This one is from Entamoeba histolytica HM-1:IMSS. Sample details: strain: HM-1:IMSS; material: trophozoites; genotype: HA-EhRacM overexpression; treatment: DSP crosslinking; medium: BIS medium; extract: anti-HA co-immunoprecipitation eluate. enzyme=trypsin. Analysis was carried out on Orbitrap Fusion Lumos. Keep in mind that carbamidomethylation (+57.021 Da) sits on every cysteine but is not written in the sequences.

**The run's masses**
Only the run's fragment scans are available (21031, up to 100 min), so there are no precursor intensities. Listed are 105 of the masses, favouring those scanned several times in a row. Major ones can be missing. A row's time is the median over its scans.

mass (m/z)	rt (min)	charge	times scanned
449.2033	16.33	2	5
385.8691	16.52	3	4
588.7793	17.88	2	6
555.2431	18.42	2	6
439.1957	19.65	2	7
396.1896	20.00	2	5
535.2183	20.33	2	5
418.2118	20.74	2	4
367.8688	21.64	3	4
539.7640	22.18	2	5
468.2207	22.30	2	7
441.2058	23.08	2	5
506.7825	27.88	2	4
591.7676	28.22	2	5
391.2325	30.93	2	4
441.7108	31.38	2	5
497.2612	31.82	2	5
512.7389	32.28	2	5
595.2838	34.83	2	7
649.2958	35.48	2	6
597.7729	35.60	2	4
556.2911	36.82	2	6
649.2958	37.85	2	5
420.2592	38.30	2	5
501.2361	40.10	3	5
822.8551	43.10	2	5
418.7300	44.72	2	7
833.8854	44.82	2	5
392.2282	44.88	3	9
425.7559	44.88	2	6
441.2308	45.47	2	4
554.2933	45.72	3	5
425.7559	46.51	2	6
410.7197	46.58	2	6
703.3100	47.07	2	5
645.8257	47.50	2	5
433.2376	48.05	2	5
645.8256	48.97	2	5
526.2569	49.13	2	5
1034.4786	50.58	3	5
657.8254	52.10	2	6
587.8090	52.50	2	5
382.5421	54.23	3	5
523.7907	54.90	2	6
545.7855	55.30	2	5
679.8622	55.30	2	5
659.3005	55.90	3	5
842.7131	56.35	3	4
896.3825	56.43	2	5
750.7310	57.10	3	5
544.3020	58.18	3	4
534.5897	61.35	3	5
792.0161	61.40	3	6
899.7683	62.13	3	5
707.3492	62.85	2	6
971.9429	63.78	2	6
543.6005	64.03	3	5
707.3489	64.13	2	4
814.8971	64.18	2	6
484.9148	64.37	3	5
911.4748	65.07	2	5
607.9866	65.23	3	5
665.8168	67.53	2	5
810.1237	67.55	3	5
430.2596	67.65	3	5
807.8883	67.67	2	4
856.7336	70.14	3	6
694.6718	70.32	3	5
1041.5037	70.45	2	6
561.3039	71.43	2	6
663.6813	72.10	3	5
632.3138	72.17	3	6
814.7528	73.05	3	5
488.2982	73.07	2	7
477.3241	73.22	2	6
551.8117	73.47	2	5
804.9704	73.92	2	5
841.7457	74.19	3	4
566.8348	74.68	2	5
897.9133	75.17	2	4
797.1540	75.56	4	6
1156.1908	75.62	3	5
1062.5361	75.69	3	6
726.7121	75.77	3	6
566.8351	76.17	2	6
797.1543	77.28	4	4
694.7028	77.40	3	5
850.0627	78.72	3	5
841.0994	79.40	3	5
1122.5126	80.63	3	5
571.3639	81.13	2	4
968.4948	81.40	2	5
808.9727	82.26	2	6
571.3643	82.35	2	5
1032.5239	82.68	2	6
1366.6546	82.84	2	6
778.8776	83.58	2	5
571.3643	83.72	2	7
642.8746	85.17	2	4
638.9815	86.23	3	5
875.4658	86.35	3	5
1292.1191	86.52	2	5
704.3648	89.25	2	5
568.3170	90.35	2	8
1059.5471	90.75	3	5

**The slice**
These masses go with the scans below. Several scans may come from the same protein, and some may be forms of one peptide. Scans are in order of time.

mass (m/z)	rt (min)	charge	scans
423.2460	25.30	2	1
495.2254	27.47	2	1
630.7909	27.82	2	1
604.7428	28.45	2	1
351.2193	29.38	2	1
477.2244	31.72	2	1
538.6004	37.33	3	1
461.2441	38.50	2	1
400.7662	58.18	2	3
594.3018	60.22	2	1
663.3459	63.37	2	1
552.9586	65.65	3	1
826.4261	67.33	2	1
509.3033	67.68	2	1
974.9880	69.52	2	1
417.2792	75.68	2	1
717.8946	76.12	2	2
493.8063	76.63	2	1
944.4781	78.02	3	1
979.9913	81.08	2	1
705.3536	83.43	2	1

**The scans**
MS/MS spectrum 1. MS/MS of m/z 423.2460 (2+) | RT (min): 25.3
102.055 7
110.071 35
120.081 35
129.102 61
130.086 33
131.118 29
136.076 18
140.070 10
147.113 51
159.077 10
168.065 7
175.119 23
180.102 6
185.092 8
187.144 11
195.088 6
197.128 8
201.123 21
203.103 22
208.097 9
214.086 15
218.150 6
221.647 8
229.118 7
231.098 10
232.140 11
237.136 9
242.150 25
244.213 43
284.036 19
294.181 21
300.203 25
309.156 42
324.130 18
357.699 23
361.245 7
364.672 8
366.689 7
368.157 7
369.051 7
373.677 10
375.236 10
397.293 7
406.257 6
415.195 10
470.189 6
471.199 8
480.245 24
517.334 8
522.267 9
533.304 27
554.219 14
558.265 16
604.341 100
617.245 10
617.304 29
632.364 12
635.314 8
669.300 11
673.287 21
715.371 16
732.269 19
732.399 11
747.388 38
Putative peptide: LQASATVR
Certainty: 0.98
Annotated peaks: 175.119 [y1]; 242.150 [b2]; 357.699 [y7-18(2+)]; 375.236 [y3]; 533.304 [y5]; 604.341 [y6]; 715.371 [y7-17]; 732.399 [y7]

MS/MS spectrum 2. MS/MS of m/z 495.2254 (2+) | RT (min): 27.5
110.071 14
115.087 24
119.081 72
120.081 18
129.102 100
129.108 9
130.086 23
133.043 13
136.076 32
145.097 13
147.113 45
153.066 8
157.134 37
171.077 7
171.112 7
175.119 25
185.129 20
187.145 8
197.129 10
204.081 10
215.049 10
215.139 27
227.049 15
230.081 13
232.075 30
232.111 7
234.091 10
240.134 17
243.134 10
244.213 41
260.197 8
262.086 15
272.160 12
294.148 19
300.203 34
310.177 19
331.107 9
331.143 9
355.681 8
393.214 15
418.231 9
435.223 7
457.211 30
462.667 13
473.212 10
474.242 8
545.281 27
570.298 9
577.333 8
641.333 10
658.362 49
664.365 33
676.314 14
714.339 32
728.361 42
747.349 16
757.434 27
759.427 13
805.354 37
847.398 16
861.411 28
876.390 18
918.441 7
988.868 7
Putative peptide: TCSAIYM[Oxidation]K
Certainty: 0.99
Annotated peaks: 129.102 [y1-18]; 130.086 [y1-17]; 133.043 [C(cam) immonium]; 136.076 [Y immonium]; 147.113 [y1]; 234.091 [a2]; 262.086 [b2]; 294.148 [y2]; 331.107 [b3-18]; 355.681 [y6-18(2+)]; 393.214 [y3-64]; 457.211 [y3]; 570.298 [y4]; 577.333 [y5-64]; 641.333 [y5]; 664.365 [y6-64]; 728.361 [y6]

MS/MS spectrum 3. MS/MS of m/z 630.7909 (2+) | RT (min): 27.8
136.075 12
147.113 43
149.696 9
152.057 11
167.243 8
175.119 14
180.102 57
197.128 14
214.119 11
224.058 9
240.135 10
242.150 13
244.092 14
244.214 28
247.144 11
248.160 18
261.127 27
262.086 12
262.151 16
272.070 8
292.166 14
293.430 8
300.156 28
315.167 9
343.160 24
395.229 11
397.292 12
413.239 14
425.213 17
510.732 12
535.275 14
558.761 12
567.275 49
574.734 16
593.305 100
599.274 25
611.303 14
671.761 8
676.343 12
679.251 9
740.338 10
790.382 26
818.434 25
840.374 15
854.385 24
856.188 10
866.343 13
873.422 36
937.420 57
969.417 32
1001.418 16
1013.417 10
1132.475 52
Putative peptide: KYENDSEFTK
Certainty: 0.99
Annotated peaks: 136.075 [Y immonium]; 147.113 [y1]; 248.160 [y2]; 292.166 [b2]; 395.229 [y3]; 611.303 [y5]; 840.374 [y7]; 969.417 [y8]; 1013.417 [b8]; 1132.475 [y9]

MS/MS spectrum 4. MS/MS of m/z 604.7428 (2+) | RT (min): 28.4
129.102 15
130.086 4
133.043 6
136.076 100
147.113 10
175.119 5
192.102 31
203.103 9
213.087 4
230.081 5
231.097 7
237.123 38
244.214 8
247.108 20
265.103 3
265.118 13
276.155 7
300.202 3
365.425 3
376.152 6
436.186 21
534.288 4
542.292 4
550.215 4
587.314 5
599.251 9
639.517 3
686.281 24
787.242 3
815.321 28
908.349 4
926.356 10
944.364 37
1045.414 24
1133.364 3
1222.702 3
Putative peptide: YTEESYCEK
Certainty: 0.99
Annotated peaks: 129.102 [y1-18]; 130.086 [y1-17]; 133.043 [C(cam) immonium]; 136.076 [Y immonium]; 147.113 [y1]; 203.103 [TE-28 internal]; 213.087 [TE-18 internal]; 231.097 [TE internal]; 237.123 [a2]; 247.108 [b2-18]; 265.118 [b2]; 276.155 [y2]; 376.152 [b3-18]; 436.186 [y3]; 599.251 [y4]; 686.281 [y5]; 815.321 [y6]; 926.356 [y7-18]; 944.364 [y7]; 1045.414 [y8]

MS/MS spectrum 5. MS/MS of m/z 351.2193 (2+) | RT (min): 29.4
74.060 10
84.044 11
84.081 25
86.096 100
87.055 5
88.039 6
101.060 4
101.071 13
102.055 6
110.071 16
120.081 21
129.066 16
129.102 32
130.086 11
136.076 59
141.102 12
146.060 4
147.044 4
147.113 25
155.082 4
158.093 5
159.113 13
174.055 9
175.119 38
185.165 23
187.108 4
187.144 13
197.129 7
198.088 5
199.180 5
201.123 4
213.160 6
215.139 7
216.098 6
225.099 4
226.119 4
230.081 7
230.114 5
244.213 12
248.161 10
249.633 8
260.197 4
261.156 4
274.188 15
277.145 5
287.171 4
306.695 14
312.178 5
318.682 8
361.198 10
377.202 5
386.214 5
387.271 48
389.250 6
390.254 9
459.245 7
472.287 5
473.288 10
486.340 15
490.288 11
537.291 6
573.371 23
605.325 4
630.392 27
Putative peptide: AGSVLVR
Certainty: 0.99
Annotated peaks: 86.096 [L/I immonium]; 101.071 [a2]; 129.066 [b2]; 158.093 [y1-17]; 175.119 [y1]; 198.088 [b3-18]; 216.098 [b3]; 274.188 [y2]; 306.695 [y6-18(2+)]; 387.271 [y3]; 486.340 [y4]; 573.371 [y5]; 630.392 [y6]

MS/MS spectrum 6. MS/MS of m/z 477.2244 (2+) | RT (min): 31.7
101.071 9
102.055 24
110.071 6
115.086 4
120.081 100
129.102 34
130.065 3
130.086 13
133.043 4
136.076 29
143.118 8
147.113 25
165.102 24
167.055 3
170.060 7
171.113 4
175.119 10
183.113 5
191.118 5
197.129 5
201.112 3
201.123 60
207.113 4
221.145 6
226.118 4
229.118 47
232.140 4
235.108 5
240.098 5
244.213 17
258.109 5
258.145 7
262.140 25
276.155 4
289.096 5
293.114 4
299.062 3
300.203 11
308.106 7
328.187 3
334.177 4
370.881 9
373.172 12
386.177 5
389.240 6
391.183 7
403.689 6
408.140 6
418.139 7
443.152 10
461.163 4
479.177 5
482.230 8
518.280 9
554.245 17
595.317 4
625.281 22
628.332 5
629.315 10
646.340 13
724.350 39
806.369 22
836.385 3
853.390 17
Putative peptide: FCQEIEK
Certainty: 0.95
Annotated peaks: 101.071 [Q immonium]; 102.055 [E immonium]; 120.081 [F immonium]; 129.102 [y1-18]; 130.086 [y1-17]; 133.043 [C(cam) immonium]; 147.113 [y1]; 258.145 [y2-18]; 276.155 [y2]; 308.106 [b2]; 389.240 [y3]; 403.689 [y6(2+)]; 418.139 [CQE internal]; 518.280 [y4]; 628.332 [y5-18]; 629.315 [y5-17]; 646.340 [y5]; 806.369 [y6]
Apparently also in the isolation window: VEVAYEDK, 2+, precursor 476.74. Ions: 229.118 [b2]; 262.140 [y2]; 328.187 [b3]; 391.183 [y3]; 554.245 [y4]; 625.281 [y5]; 724.350 [y6]; 853.390 [y7]

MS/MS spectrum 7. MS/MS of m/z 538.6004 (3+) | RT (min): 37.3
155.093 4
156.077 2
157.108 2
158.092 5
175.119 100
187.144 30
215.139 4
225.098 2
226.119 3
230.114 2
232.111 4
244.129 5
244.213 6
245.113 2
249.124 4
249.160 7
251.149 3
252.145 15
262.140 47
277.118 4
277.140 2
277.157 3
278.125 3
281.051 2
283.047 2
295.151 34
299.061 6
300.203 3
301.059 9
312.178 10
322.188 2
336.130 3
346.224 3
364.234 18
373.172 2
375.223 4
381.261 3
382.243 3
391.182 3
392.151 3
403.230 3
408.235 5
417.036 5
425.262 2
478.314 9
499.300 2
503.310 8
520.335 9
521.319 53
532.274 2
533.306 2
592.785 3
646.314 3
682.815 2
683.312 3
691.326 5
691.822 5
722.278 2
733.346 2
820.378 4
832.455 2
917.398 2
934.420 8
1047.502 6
Putative peptide: TLQSHLNSSNELDR
Certainty: 0.99
Annotated peaks: 157.108 [y1-18]; 158.092 [y1-17]; 175.119 [y1]; 187.144 [a2]; 215.139 [b2]; 403.230 [y3]; 532.274 [y4]; 592.785 [y10(2+)]; 646.314 [y5]; 691.326 [y12-18(2+)]; 691.822 [y12-17(2+)]; 733.346 [y6]; 820.378 [y7]; 917.398 [y8-17]; 934.420 [y8]; 1047.502 [y9]

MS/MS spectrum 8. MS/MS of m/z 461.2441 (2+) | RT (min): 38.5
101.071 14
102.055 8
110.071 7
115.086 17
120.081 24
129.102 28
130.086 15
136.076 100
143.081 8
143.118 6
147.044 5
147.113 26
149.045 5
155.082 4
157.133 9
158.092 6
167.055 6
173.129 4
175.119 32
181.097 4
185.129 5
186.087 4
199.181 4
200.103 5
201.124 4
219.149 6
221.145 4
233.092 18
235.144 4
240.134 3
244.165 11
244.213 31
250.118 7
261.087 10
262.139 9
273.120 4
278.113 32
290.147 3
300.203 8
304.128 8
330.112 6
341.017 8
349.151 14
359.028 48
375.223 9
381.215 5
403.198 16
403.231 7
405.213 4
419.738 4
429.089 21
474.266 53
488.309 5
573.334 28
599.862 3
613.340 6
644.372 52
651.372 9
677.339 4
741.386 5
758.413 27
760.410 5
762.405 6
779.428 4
Putative peptide: YNAVALDR
Certainty: 0.99
Annotated peaks: 136.076 [Y immonium]; 157.133 [AL-28 internal]; 158.092 [y1-17]; 175.119 [y1]; 185.129 [AL internal]; 186.087 [NA internal]; 250.118 [a2]; 261.087 [b2-17]; 273.120 [y2-17]; 278.113 [b2]; 290.147 [y2]; 349.151 [b3]; 403.231 [y3]; 474.266 [y4]; 573.334 [y5]; 644.372 [y6]; 741.386 [y7-17]; 758.413 [y7]

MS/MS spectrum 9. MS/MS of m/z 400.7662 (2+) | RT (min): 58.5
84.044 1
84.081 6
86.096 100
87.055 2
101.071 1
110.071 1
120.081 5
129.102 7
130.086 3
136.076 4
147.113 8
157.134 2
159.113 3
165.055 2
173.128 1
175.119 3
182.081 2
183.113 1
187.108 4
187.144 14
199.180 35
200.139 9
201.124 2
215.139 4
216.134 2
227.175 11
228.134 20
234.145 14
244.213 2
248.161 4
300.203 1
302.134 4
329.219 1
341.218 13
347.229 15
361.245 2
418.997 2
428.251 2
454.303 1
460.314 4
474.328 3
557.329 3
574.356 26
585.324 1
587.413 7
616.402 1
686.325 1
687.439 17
Putative peptide: LLNILSK
Certainty: 0.50
Also possible: LINIISK - 0.50
Annotated peaks (top candidate): 84.081 [K-17 immonium]; 86.096 [L/I immonium]; 87.055 [N immonium]; 129.102 [y1-18]; 130.086 [y1-17]; 147.113 [y1]; 173.128 [LS-28 internal]; 183.113 [LS-18 internal]; 199.180 [a2]; 200.139 [LN-28 internal]; 201.124 [LS internal]; 216.134 [y2-18]; 227.175 [b2]; 228.134 [LN internal]; 234.145 [y2]; 329.219 [y3-18]; 341.218 [b3]; 347.229 [y3]; 428.251 [NILS internal]; 454.303 [b4]; 460.314 [y4]; 557.329 [y5-17]; 574.356 [y5]; 687.439 [y6]

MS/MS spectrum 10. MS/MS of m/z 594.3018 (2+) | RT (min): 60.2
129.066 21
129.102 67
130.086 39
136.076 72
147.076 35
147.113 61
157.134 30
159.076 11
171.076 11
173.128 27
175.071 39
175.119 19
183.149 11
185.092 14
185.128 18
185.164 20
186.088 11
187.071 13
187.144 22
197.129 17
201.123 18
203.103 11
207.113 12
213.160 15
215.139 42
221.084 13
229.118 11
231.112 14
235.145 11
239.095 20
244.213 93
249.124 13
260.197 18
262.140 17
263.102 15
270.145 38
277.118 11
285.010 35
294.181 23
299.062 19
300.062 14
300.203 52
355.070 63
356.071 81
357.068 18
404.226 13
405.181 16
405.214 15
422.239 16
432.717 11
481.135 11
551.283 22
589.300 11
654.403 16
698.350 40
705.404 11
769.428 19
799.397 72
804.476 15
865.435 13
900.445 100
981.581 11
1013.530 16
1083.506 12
Putative peptide: SSLTTFEQFK
Certainty: 0.99
Annotated peaks: 129.102 [y1-18]; 130.086 [y1-17]; 147.076 [a2]; 147.113 [y1]; 175.071 [b2]; 270.145 [b3-18]; 294.181 [y2]; 404.226 [y3-18]; 405.214 [y3-17]; 422.239 [y3]; 551.283 [y4]; 698.350 [y5]; 799.397 [y6]; 900.445 [y7]; 1013.530 [y8]

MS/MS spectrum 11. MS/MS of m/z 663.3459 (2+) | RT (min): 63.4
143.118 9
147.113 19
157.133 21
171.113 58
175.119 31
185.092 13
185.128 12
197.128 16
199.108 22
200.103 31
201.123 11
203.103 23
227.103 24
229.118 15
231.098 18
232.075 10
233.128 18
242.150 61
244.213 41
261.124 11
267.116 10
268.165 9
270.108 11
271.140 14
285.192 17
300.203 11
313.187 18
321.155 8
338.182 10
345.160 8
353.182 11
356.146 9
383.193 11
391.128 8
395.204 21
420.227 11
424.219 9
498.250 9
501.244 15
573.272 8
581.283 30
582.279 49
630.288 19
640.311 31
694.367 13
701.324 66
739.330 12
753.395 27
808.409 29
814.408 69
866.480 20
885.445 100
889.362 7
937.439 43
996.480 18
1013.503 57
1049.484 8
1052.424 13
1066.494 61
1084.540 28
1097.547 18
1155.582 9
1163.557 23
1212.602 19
Putative peptide: LGAAQALAEYYR
Certainty: 0.99
Annotated peaks: 143.118 [a2]; 157.133 [AL-28 internal]; 171.113 [b2]; 175.119 [y1]; 185.128 [AL internal]; 200.103 [AQ internal]; 242.150 [b3]; 271.140 [AAQ internal]; 285.192 [a4]; 313.187 [b4]; 321.155 [y2-17]; 338.182 [y2]; 424.219 [b5-17]; 498.250 [y8-18(2+)]; 501.244 [y3]; 630.288 [y4]; 701.324 [y5]; 814.408 [y6]; 885.445 [y7]; 996.480 [y8-17]; 1013.503 [y8]; 1084.540 [y9]; 1155.582 [y10]; 1212.602 [y11]
Apparently also in the isolation window: YPEENLWGYR, 2+, precursor 663.81. Ions: 261.124 [b2]; 395.204 [y3]; 581.283 [y4]; 694.367 [y5]; 808.409 [y6]; 1066.494 [y8]

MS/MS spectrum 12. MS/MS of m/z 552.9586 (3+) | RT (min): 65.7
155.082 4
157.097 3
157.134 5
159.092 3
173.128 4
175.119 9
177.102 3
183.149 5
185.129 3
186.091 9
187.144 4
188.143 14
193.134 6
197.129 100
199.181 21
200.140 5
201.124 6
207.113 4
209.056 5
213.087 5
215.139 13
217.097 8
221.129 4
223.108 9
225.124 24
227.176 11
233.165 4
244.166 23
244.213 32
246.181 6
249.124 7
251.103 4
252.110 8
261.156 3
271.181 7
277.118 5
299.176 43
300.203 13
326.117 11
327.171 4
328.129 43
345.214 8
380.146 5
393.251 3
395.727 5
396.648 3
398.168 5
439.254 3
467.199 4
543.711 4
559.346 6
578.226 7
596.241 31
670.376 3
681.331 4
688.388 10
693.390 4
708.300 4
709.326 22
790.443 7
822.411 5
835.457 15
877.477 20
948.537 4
Putative peptide: NHTNELIFETLTPK
Certainty: 0.99
Annotated peaks: 244.166 [y2]; 252.110 [b2]; 345.214 [y3]; 467.199 [b4]; 559.346 [y5]; 596.241 [b5]; 670.376 [y6-18]; 681.331 [a6]; 688.388 [y6]; 709.326 [b6]; 822.411 [b7]; 835.457 [y7]; 948.537 [y8]

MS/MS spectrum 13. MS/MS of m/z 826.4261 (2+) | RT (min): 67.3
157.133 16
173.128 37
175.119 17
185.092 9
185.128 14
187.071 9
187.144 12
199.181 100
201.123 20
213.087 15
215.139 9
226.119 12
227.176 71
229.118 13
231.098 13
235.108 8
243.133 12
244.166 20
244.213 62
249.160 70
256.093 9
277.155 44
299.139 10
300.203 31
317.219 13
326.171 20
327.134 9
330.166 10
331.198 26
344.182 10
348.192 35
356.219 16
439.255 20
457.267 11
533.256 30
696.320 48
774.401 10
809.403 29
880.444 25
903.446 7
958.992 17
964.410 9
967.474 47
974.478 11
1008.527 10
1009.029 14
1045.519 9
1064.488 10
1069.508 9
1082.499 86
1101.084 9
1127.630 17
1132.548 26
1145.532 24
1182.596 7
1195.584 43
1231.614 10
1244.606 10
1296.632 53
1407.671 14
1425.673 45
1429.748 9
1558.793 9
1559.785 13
Putative peptide: LLETLDSAIYSDSPK
Certainty: 0.99
Annotated peaks: 157.133 [AI-28 internal]; 185.092 [SP internal]; 185.128 [AI internal]; 187.144 [TL-28 internal]; 199.181 [a2]; 201.123 [LD-28 internal]; 213.087 [ET-18 internal]; 215.139 [TL internal]; 227.176 [b2]; 229.118 [LD internal]; 231.098 [ET internal]; 243.133 [LE internal]; 244.166 [y2]; 326.171 [LET-18 internal]; 330.166 [TLD internal]; 331.198 [y3]; 344.182 [LET internal]; 356.219 [b3]; 439.255 [b4-18]; 457.267 [b4]; 533.256 [y5]; 696.320 [y6]; 809.403 [y7]; 880.444 [y8]; 967.474 [y9]; 1064.488 [y10-18]; 1082.499 [y10]; 1195.584 [y11]; 1296.632 [y12]; 1407.671 [y13-18]; 1425.673 [y13]
Apparently also in the isolation window: YIAIVGTTVETSNPEKEVEVGLK, 3+, precursor 826.11. Ions: 277.155 [b2]; 317.219 [y3]; 348.192 [b3]; 1127.630 [y10]; 1429.748 [y13]; 1558.793 [y14]

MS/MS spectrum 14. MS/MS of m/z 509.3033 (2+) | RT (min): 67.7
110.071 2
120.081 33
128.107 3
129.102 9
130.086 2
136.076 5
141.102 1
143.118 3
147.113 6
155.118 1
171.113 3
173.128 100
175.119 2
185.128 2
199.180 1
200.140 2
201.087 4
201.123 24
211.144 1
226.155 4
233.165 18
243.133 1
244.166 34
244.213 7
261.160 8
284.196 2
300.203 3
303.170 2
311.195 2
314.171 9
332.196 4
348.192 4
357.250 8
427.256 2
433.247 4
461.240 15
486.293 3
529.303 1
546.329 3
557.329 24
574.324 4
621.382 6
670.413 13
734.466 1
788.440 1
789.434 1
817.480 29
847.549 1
Putative peptide: SIFIAELPK
Certainty: 0.99
Annotated peaks: 120.081 [F immonium]; 129.102 [y1-18]; 130.086 [y1-17]; 147.113 [y1]; 173.128 [a2]; 185.128 [IA internal]; 201.087 [AE internal]; 201.123 [b2]; 211.144 [LP internal]; 226.155 [y2-18]; 233.165 [IF-28 internal]; 243.133 [EL internal]; 244.166 [y2]; 261.160 [IF internal]; 314.171 [IAE internal]; 332.196 [FIA internal]; 348.192 [b3]; 357.250 [y3]; 427.256 [IAEL internal]; 461.240 [FIAE internal]; 486.293 [y4]; 557.329 [y5]; 670.413 [y6]; 817.480 [y7]

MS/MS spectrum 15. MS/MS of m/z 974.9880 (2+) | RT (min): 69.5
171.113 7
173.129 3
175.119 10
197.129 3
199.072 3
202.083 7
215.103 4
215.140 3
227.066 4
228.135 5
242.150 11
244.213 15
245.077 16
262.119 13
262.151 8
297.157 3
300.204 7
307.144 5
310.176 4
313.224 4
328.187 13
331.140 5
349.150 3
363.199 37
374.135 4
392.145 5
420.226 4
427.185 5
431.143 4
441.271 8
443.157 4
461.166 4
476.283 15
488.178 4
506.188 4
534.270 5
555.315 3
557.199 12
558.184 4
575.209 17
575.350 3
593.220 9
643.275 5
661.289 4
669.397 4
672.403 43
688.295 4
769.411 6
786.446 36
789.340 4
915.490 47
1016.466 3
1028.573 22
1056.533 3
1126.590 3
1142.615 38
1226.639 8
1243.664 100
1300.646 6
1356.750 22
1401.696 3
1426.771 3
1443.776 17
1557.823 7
Putative peptide: EDFNSITNLENPVITSR
Certainty: 0.99
Annotated peaks: 175.119 [y1]; 197.129 [PV internal]; 202.083 [NS internal]; 215.140 [IT internal]; 227.066 [b2-18]; 228.135 [NL internal]; 245.077 [b2]; 262.119 [FN internal]; 262.151 [y2]; 331.140 [FNS-18 internal]; 349.150 [FNS internal]; 363.199 [y3]; 374.135 [b3-18]; 392.145 [b3]; 476.283 [y4]; 488.178 [b4-18]; 506.188 [b4]; 575.209 [b5-18]; 575.350 [y5]; 593.220 [b5]; 672.403 [y6]; 688.295 [b6-18]; 786.446 [y7]; 789.340 [b7-18]; 915.490 [y8]; 1016.466 [b9-18]; 1028.573 [y9]; 1142.615 [y10]; 1226.639 [y11-17]; 1243.664 [y11]; 1356.750 [y12]; 1443.776 [y13]; 1557.823 [y14]

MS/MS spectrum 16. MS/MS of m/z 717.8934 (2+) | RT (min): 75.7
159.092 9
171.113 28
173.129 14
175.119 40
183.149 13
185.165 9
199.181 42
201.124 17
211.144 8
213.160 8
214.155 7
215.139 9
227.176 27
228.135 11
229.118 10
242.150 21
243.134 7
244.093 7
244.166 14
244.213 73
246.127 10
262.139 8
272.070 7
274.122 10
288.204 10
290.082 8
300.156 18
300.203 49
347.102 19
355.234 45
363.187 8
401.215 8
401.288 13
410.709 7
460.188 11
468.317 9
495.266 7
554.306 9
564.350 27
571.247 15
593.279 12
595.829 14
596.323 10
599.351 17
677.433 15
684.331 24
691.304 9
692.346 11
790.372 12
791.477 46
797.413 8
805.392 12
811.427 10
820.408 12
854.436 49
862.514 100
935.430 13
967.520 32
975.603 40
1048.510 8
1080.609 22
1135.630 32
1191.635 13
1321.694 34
Putative peptide: IGECLANLYLIR
Certainty: 0.99
Annotated peaks: 171.113 [b2]; 175.119 [y1]; 288.204 [y2]; 300.156 [b3]; 347.102 [GEC internal]; 401.288 [y3]; 460.188 [b4]; 564.350 [y4]; 677.433 [y5]; 791.477 [y6]; 862.514 [y7]; 975.603 [y8]; 1135.630 [y9]; 1321.694 [y11]
Apparently also in the isolation window: LIQLLGILGHDDK, 2+, precursor 717.92. Ions: 227.176 [b2]; 262.139 [y2]; 355.234 [b3]; 468.317 [b4]; 571.247 [y5]; 684.331 [y6]; 797.413 [y7]; 854.436 [y8]; 967.520 [y9]; 1080.609 [y10]

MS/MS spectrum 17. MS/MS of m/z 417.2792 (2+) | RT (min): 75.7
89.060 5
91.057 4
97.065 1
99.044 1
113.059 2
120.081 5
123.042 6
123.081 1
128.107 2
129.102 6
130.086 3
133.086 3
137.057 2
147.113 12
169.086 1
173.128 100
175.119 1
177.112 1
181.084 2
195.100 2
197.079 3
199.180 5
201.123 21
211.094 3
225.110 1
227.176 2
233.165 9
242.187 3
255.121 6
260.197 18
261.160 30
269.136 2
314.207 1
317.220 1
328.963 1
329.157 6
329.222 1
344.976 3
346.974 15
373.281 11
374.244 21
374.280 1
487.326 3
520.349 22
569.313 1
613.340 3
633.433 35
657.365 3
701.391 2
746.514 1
Putative peptide: SLIFLLK
Certainty: 0.95
Annotated peaks: 120.081 [F immonium]; 129.102 [y1-18]; 130.086 [y1-17]; 147.113 [y1]; 173.128 [a2]; 199.180 [LI-28 internal]; 201.123 [b2]; 227.176 [LI internal]; 233.165 [IF-28 internal]; 242.187 [y2-18]; 260.197 [y2]; 261.160 [IF internal]; 314.207 [b3]; 317.220 [y5(2+)]; 373.281 [y3]; 374.244 [LIF internal]; 487.326 [LIFL internal]; 520.349 [y4]; 633.433 [y5]; 746.514 [y6]

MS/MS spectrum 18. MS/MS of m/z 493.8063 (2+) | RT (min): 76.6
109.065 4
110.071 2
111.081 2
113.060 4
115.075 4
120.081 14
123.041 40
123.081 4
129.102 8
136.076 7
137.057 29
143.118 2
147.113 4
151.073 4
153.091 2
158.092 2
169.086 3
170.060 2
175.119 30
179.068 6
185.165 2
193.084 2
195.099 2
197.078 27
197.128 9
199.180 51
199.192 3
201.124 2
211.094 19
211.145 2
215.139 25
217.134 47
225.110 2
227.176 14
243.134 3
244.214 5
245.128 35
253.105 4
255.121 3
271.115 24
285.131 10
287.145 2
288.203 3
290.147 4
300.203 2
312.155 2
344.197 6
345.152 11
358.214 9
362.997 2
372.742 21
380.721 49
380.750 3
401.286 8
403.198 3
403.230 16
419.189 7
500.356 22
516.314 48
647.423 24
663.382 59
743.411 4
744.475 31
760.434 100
Putative peptide: ILPFLLDR
Certainty: 0.99
Annotated peaks: 120.081 [F immonium]; 158.092 [y1-17]; 175.119 [y1]; 199.180 [a2]; 211.145 [LP internal]; 217.134 [PF-28 internal]; 227.176 [b2]; 245.128 [PF internal]; 290.147 [y2]; 358.214 [LPF internal]; 380.721 [y6(2+)]; 403.230 [y3]; 516.314 [y4]; 663.382 [y5]; 743.411 [y6-17]; 760.434 [y6]

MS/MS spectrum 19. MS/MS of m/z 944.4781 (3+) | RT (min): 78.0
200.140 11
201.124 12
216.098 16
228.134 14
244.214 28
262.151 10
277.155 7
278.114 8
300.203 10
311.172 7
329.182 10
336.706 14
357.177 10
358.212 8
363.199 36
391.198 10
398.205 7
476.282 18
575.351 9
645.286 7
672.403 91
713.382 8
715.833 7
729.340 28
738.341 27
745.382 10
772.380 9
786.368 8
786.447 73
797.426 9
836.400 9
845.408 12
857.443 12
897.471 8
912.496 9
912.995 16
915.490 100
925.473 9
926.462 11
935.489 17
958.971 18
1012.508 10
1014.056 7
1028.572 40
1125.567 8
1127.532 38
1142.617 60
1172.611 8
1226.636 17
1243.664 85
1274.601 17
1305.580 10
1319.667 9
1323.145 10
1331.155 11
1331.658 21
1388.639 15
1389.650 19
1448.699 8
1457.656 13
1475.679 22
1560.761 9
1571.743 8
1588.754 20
Compared with scan 15, the neutral mass is about 882.45 Da heavier. The peaks in common include scan 15's y4, y5, y6, y7, y8, y9, y10 and y11. Shifted by that mass: scan 15's b2 to 1127.532 (b10 here), b3 to 1274.601 (b11 here), b4 to 1388.639 (b12 here), b5 to 1475.679 (b13 here).
Putative peptide: AVGEEQLREDFNSITNLENPVITSR
Certainty: 0.99
Annotated peaks: 200.140 [a3]; 201.124 [SI internal]; 216.098 [TN internal]; 228.134 [b3]; 262.151 [y2]; 311.172 [NPV internal]; 329.182 [a4]; 336.706 [y6(2+)]; 357.177 [b4]; 363.199 [y3]; 476.282 [y4]; 575.351 [y5]; 672.403 [y6]; 713.382 [y13-18(2+)]; 729.340 [b13-18(2+)]; 738.341 [b13(2+)]; 786.368 [b14-17(2+)]; 786.447 [y7]; 836.400 [b15-18(2+)]; 845.408 [b15(2+)]; 897.471 [y8-18]; 915.490 [y8]; 958.971 [b17(2+)]; 1012.508 [b9]; 1028.572 [y9]; 1127.532 [b10]; 1142.617 [y10]; 1226.636 [y11-17]; 1243.664 [y11]; 1274.601 [b11]; 1331.155 [y23(2+)]; 1331.658 [y23(2+) 13C]; 1388.639 [b12]; 1389.650 [b12 13C]; 1457.656 [b13-18]; 1475.679 [b13]; 1560.761 [a14]; 1571.743 [b14-17]; 1588.754 [b14]

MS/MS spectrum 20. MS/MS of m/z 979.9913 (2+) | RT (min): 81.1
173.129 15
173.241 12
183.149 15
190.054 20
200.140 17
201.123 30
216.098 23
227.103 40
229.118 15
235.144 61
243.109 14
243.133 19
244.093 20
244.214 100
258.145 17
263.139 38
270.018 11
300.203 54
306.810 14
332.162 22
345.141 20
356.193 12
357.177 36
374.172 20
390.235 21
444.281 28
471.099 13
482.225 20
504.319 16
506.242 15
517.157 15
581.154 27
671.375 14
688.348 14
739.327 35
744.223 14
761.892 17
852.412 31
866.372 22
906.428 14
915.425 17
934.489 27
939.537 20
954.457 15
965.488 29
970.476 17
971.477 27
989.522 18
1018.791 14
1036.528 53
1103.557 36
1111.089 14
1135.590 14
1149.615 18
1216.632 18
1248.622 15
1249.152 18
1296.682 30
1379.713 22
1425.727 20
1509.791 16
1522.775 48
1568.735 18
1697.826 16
Putative peptide: VYSSPEFLALIQEDGYK
Certainty: 0.99
Annotated peaks: 235.144 [a2]; 263.139 [b2]; 332.162 [b3-18]; 374.172 [PEF internal]; 482.225 [y4]; 671.375 [PEFLAL internal]; 739.327 [y6]; 761.892 [y13(2+)]; 852.412 [y7]; 965.488 [y8]; 971.477 [parent-17(2+)]; 1036.528 [y9]; 1149.615 [y10]; 1296.682 [y11]; 1425.727 [y12]; 1522.775 [y13]

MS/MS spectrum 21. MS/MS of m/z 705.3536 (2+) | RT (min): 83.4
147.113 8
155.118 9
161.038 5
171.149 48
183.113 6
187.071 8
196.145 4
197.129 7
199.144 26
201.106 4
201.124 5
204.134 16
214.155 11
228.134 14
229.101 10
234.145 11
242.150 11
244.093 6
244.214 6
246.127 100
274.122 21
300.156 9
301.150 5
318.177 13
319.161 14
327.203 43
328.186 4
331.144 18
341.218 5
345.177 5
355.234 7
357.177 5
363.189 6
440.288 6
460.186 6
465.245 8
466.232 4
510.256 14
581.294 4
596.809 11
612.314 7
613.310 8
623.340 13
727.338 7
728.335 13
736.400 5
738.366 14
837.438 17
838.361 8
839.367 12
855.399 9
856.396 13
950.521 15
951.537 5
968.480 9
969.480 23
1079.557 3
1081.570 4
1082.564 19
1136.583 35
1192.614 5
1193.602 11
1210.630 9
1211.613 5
Putative peptide: CLGELVDLFESK
Certainty: 0.99
Annotated peaks: 147.113 [y1]; 234.145 [y2]; 246.127 [a2]; 274.122 [b2]; 300.156 [LGE internal]; 328.186 [LVD internal]; 331.144 [b3]; 345.177 [y3-18]; 363.189 [y3]; 460.186 [b4]; 510.256 [y4]; 623.340 [y5]; 738.366 [y6]; 837.438 [y7]; 950.521 [y8]; 1079.557 [y9]; 1136.583 [y10]
Apparently also in the isolation window: VVQLLQDFFNGK, 2+, precursor 704.39. Ions: 199.144 [b2]; 204.134 [y2]; 318.177 [y3]; 327.203 [b3]; 440.288 [b4]; 465.245 [y4]; 612.314 [y5]; 727.338 [y6]; 855.399 [y7]; 968.480 [y8]; 1081.570 [y9]

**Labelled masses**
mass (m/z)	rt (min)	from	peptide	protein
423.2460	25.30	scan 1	LQASATVR	HEAT repeat domain containing protein (C4M541)
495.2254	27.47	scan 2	TCSAIYM[Oxidation]K	HEAT repeat domain containing protein (C4M541)
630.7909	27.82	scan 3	KYENDSEFTK	HEAT repeat domain containing protein (C4M541)
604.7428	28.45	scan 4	YTEESYCEK	HEAT repeat domain containing protein (C4M541)
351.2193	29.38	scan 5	AGSVLVR	HEAT repeat domain containing protein (C4M541)
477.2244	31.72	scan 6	FCQEIEK	HEAT repeat domain containing protein (C4M541)
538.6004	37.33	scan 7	TLQSHLNSSNELDR	HEAT repeat domain containing protein (C4M541)
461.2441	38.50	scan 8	YNAVALDR	HEAT repeat domain containing protein (C4M541)
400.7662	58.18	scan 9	LLNILSK (I or L uncertain)	HEAT repeat domain containing protein (C4M541)
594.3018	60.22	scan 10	SSLTTFEQFK	HEAT repeat domain containing protein (C4M541)
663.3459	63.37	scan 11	LGAAQALAEYYR	HEAT repeat domain containing protein (C4M541)
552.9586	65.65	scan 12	NHTNELIFETLTPK	HEAT repeat domain containing protein (C4M541)
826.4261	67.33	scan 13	LLETLDSAIYSDSPK	HEAT repeat domain containing protein (C4M541)
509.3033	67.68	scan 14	SIFIAELPK	HEAT repeat domain containing protein (C4M541)
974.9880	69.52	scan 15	EDFNSITNLENPVITSR	HEAT repeat domain containing protein (C4M541)
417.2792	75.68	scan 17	SLIFLLK	HEAT repeat domain containing protein (C4M541)
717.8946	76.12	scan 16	IGECLANLYLIR	HEAT repeat domain containing protein (C4M541)
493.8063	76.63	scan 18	ILPFLLDR	HEAT repeat domain containing protein (C4M541)
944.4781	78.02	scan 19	AVGEEQLREDFNSITNLENPVITSR	HEAT repeat domain containing protein (C4M541)
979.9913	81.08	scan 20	VYSSPEFLALIQEDGYK	HEAT repeat domain containing protein (C4M541)
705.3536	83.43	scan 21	CLGELVDLFESK	HEAT repeat domain containing protein (C4M541)

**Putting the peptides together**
- Scans 1, 2, 3, 4, 5, 6, 7, 8, 9, 10, 11, 12, 13, 14, 15, 16, 17, 18, 19, 20 and 21: 21 peptides of HEAT repeat domain containing protein (EHI_078260, C4M541). These scans cover residues 58-65, 142-150, 222-238, 267-274, 425-431, 642-649, 1038-1045, 1275-1311, 1358-1364, 1374-1388, 1427-1438, 1492-1503, 1511-1524, 1538-1547, 1615-1628, 1672-1680, 1830-1846 and 1855-1861 of its 2075 residues.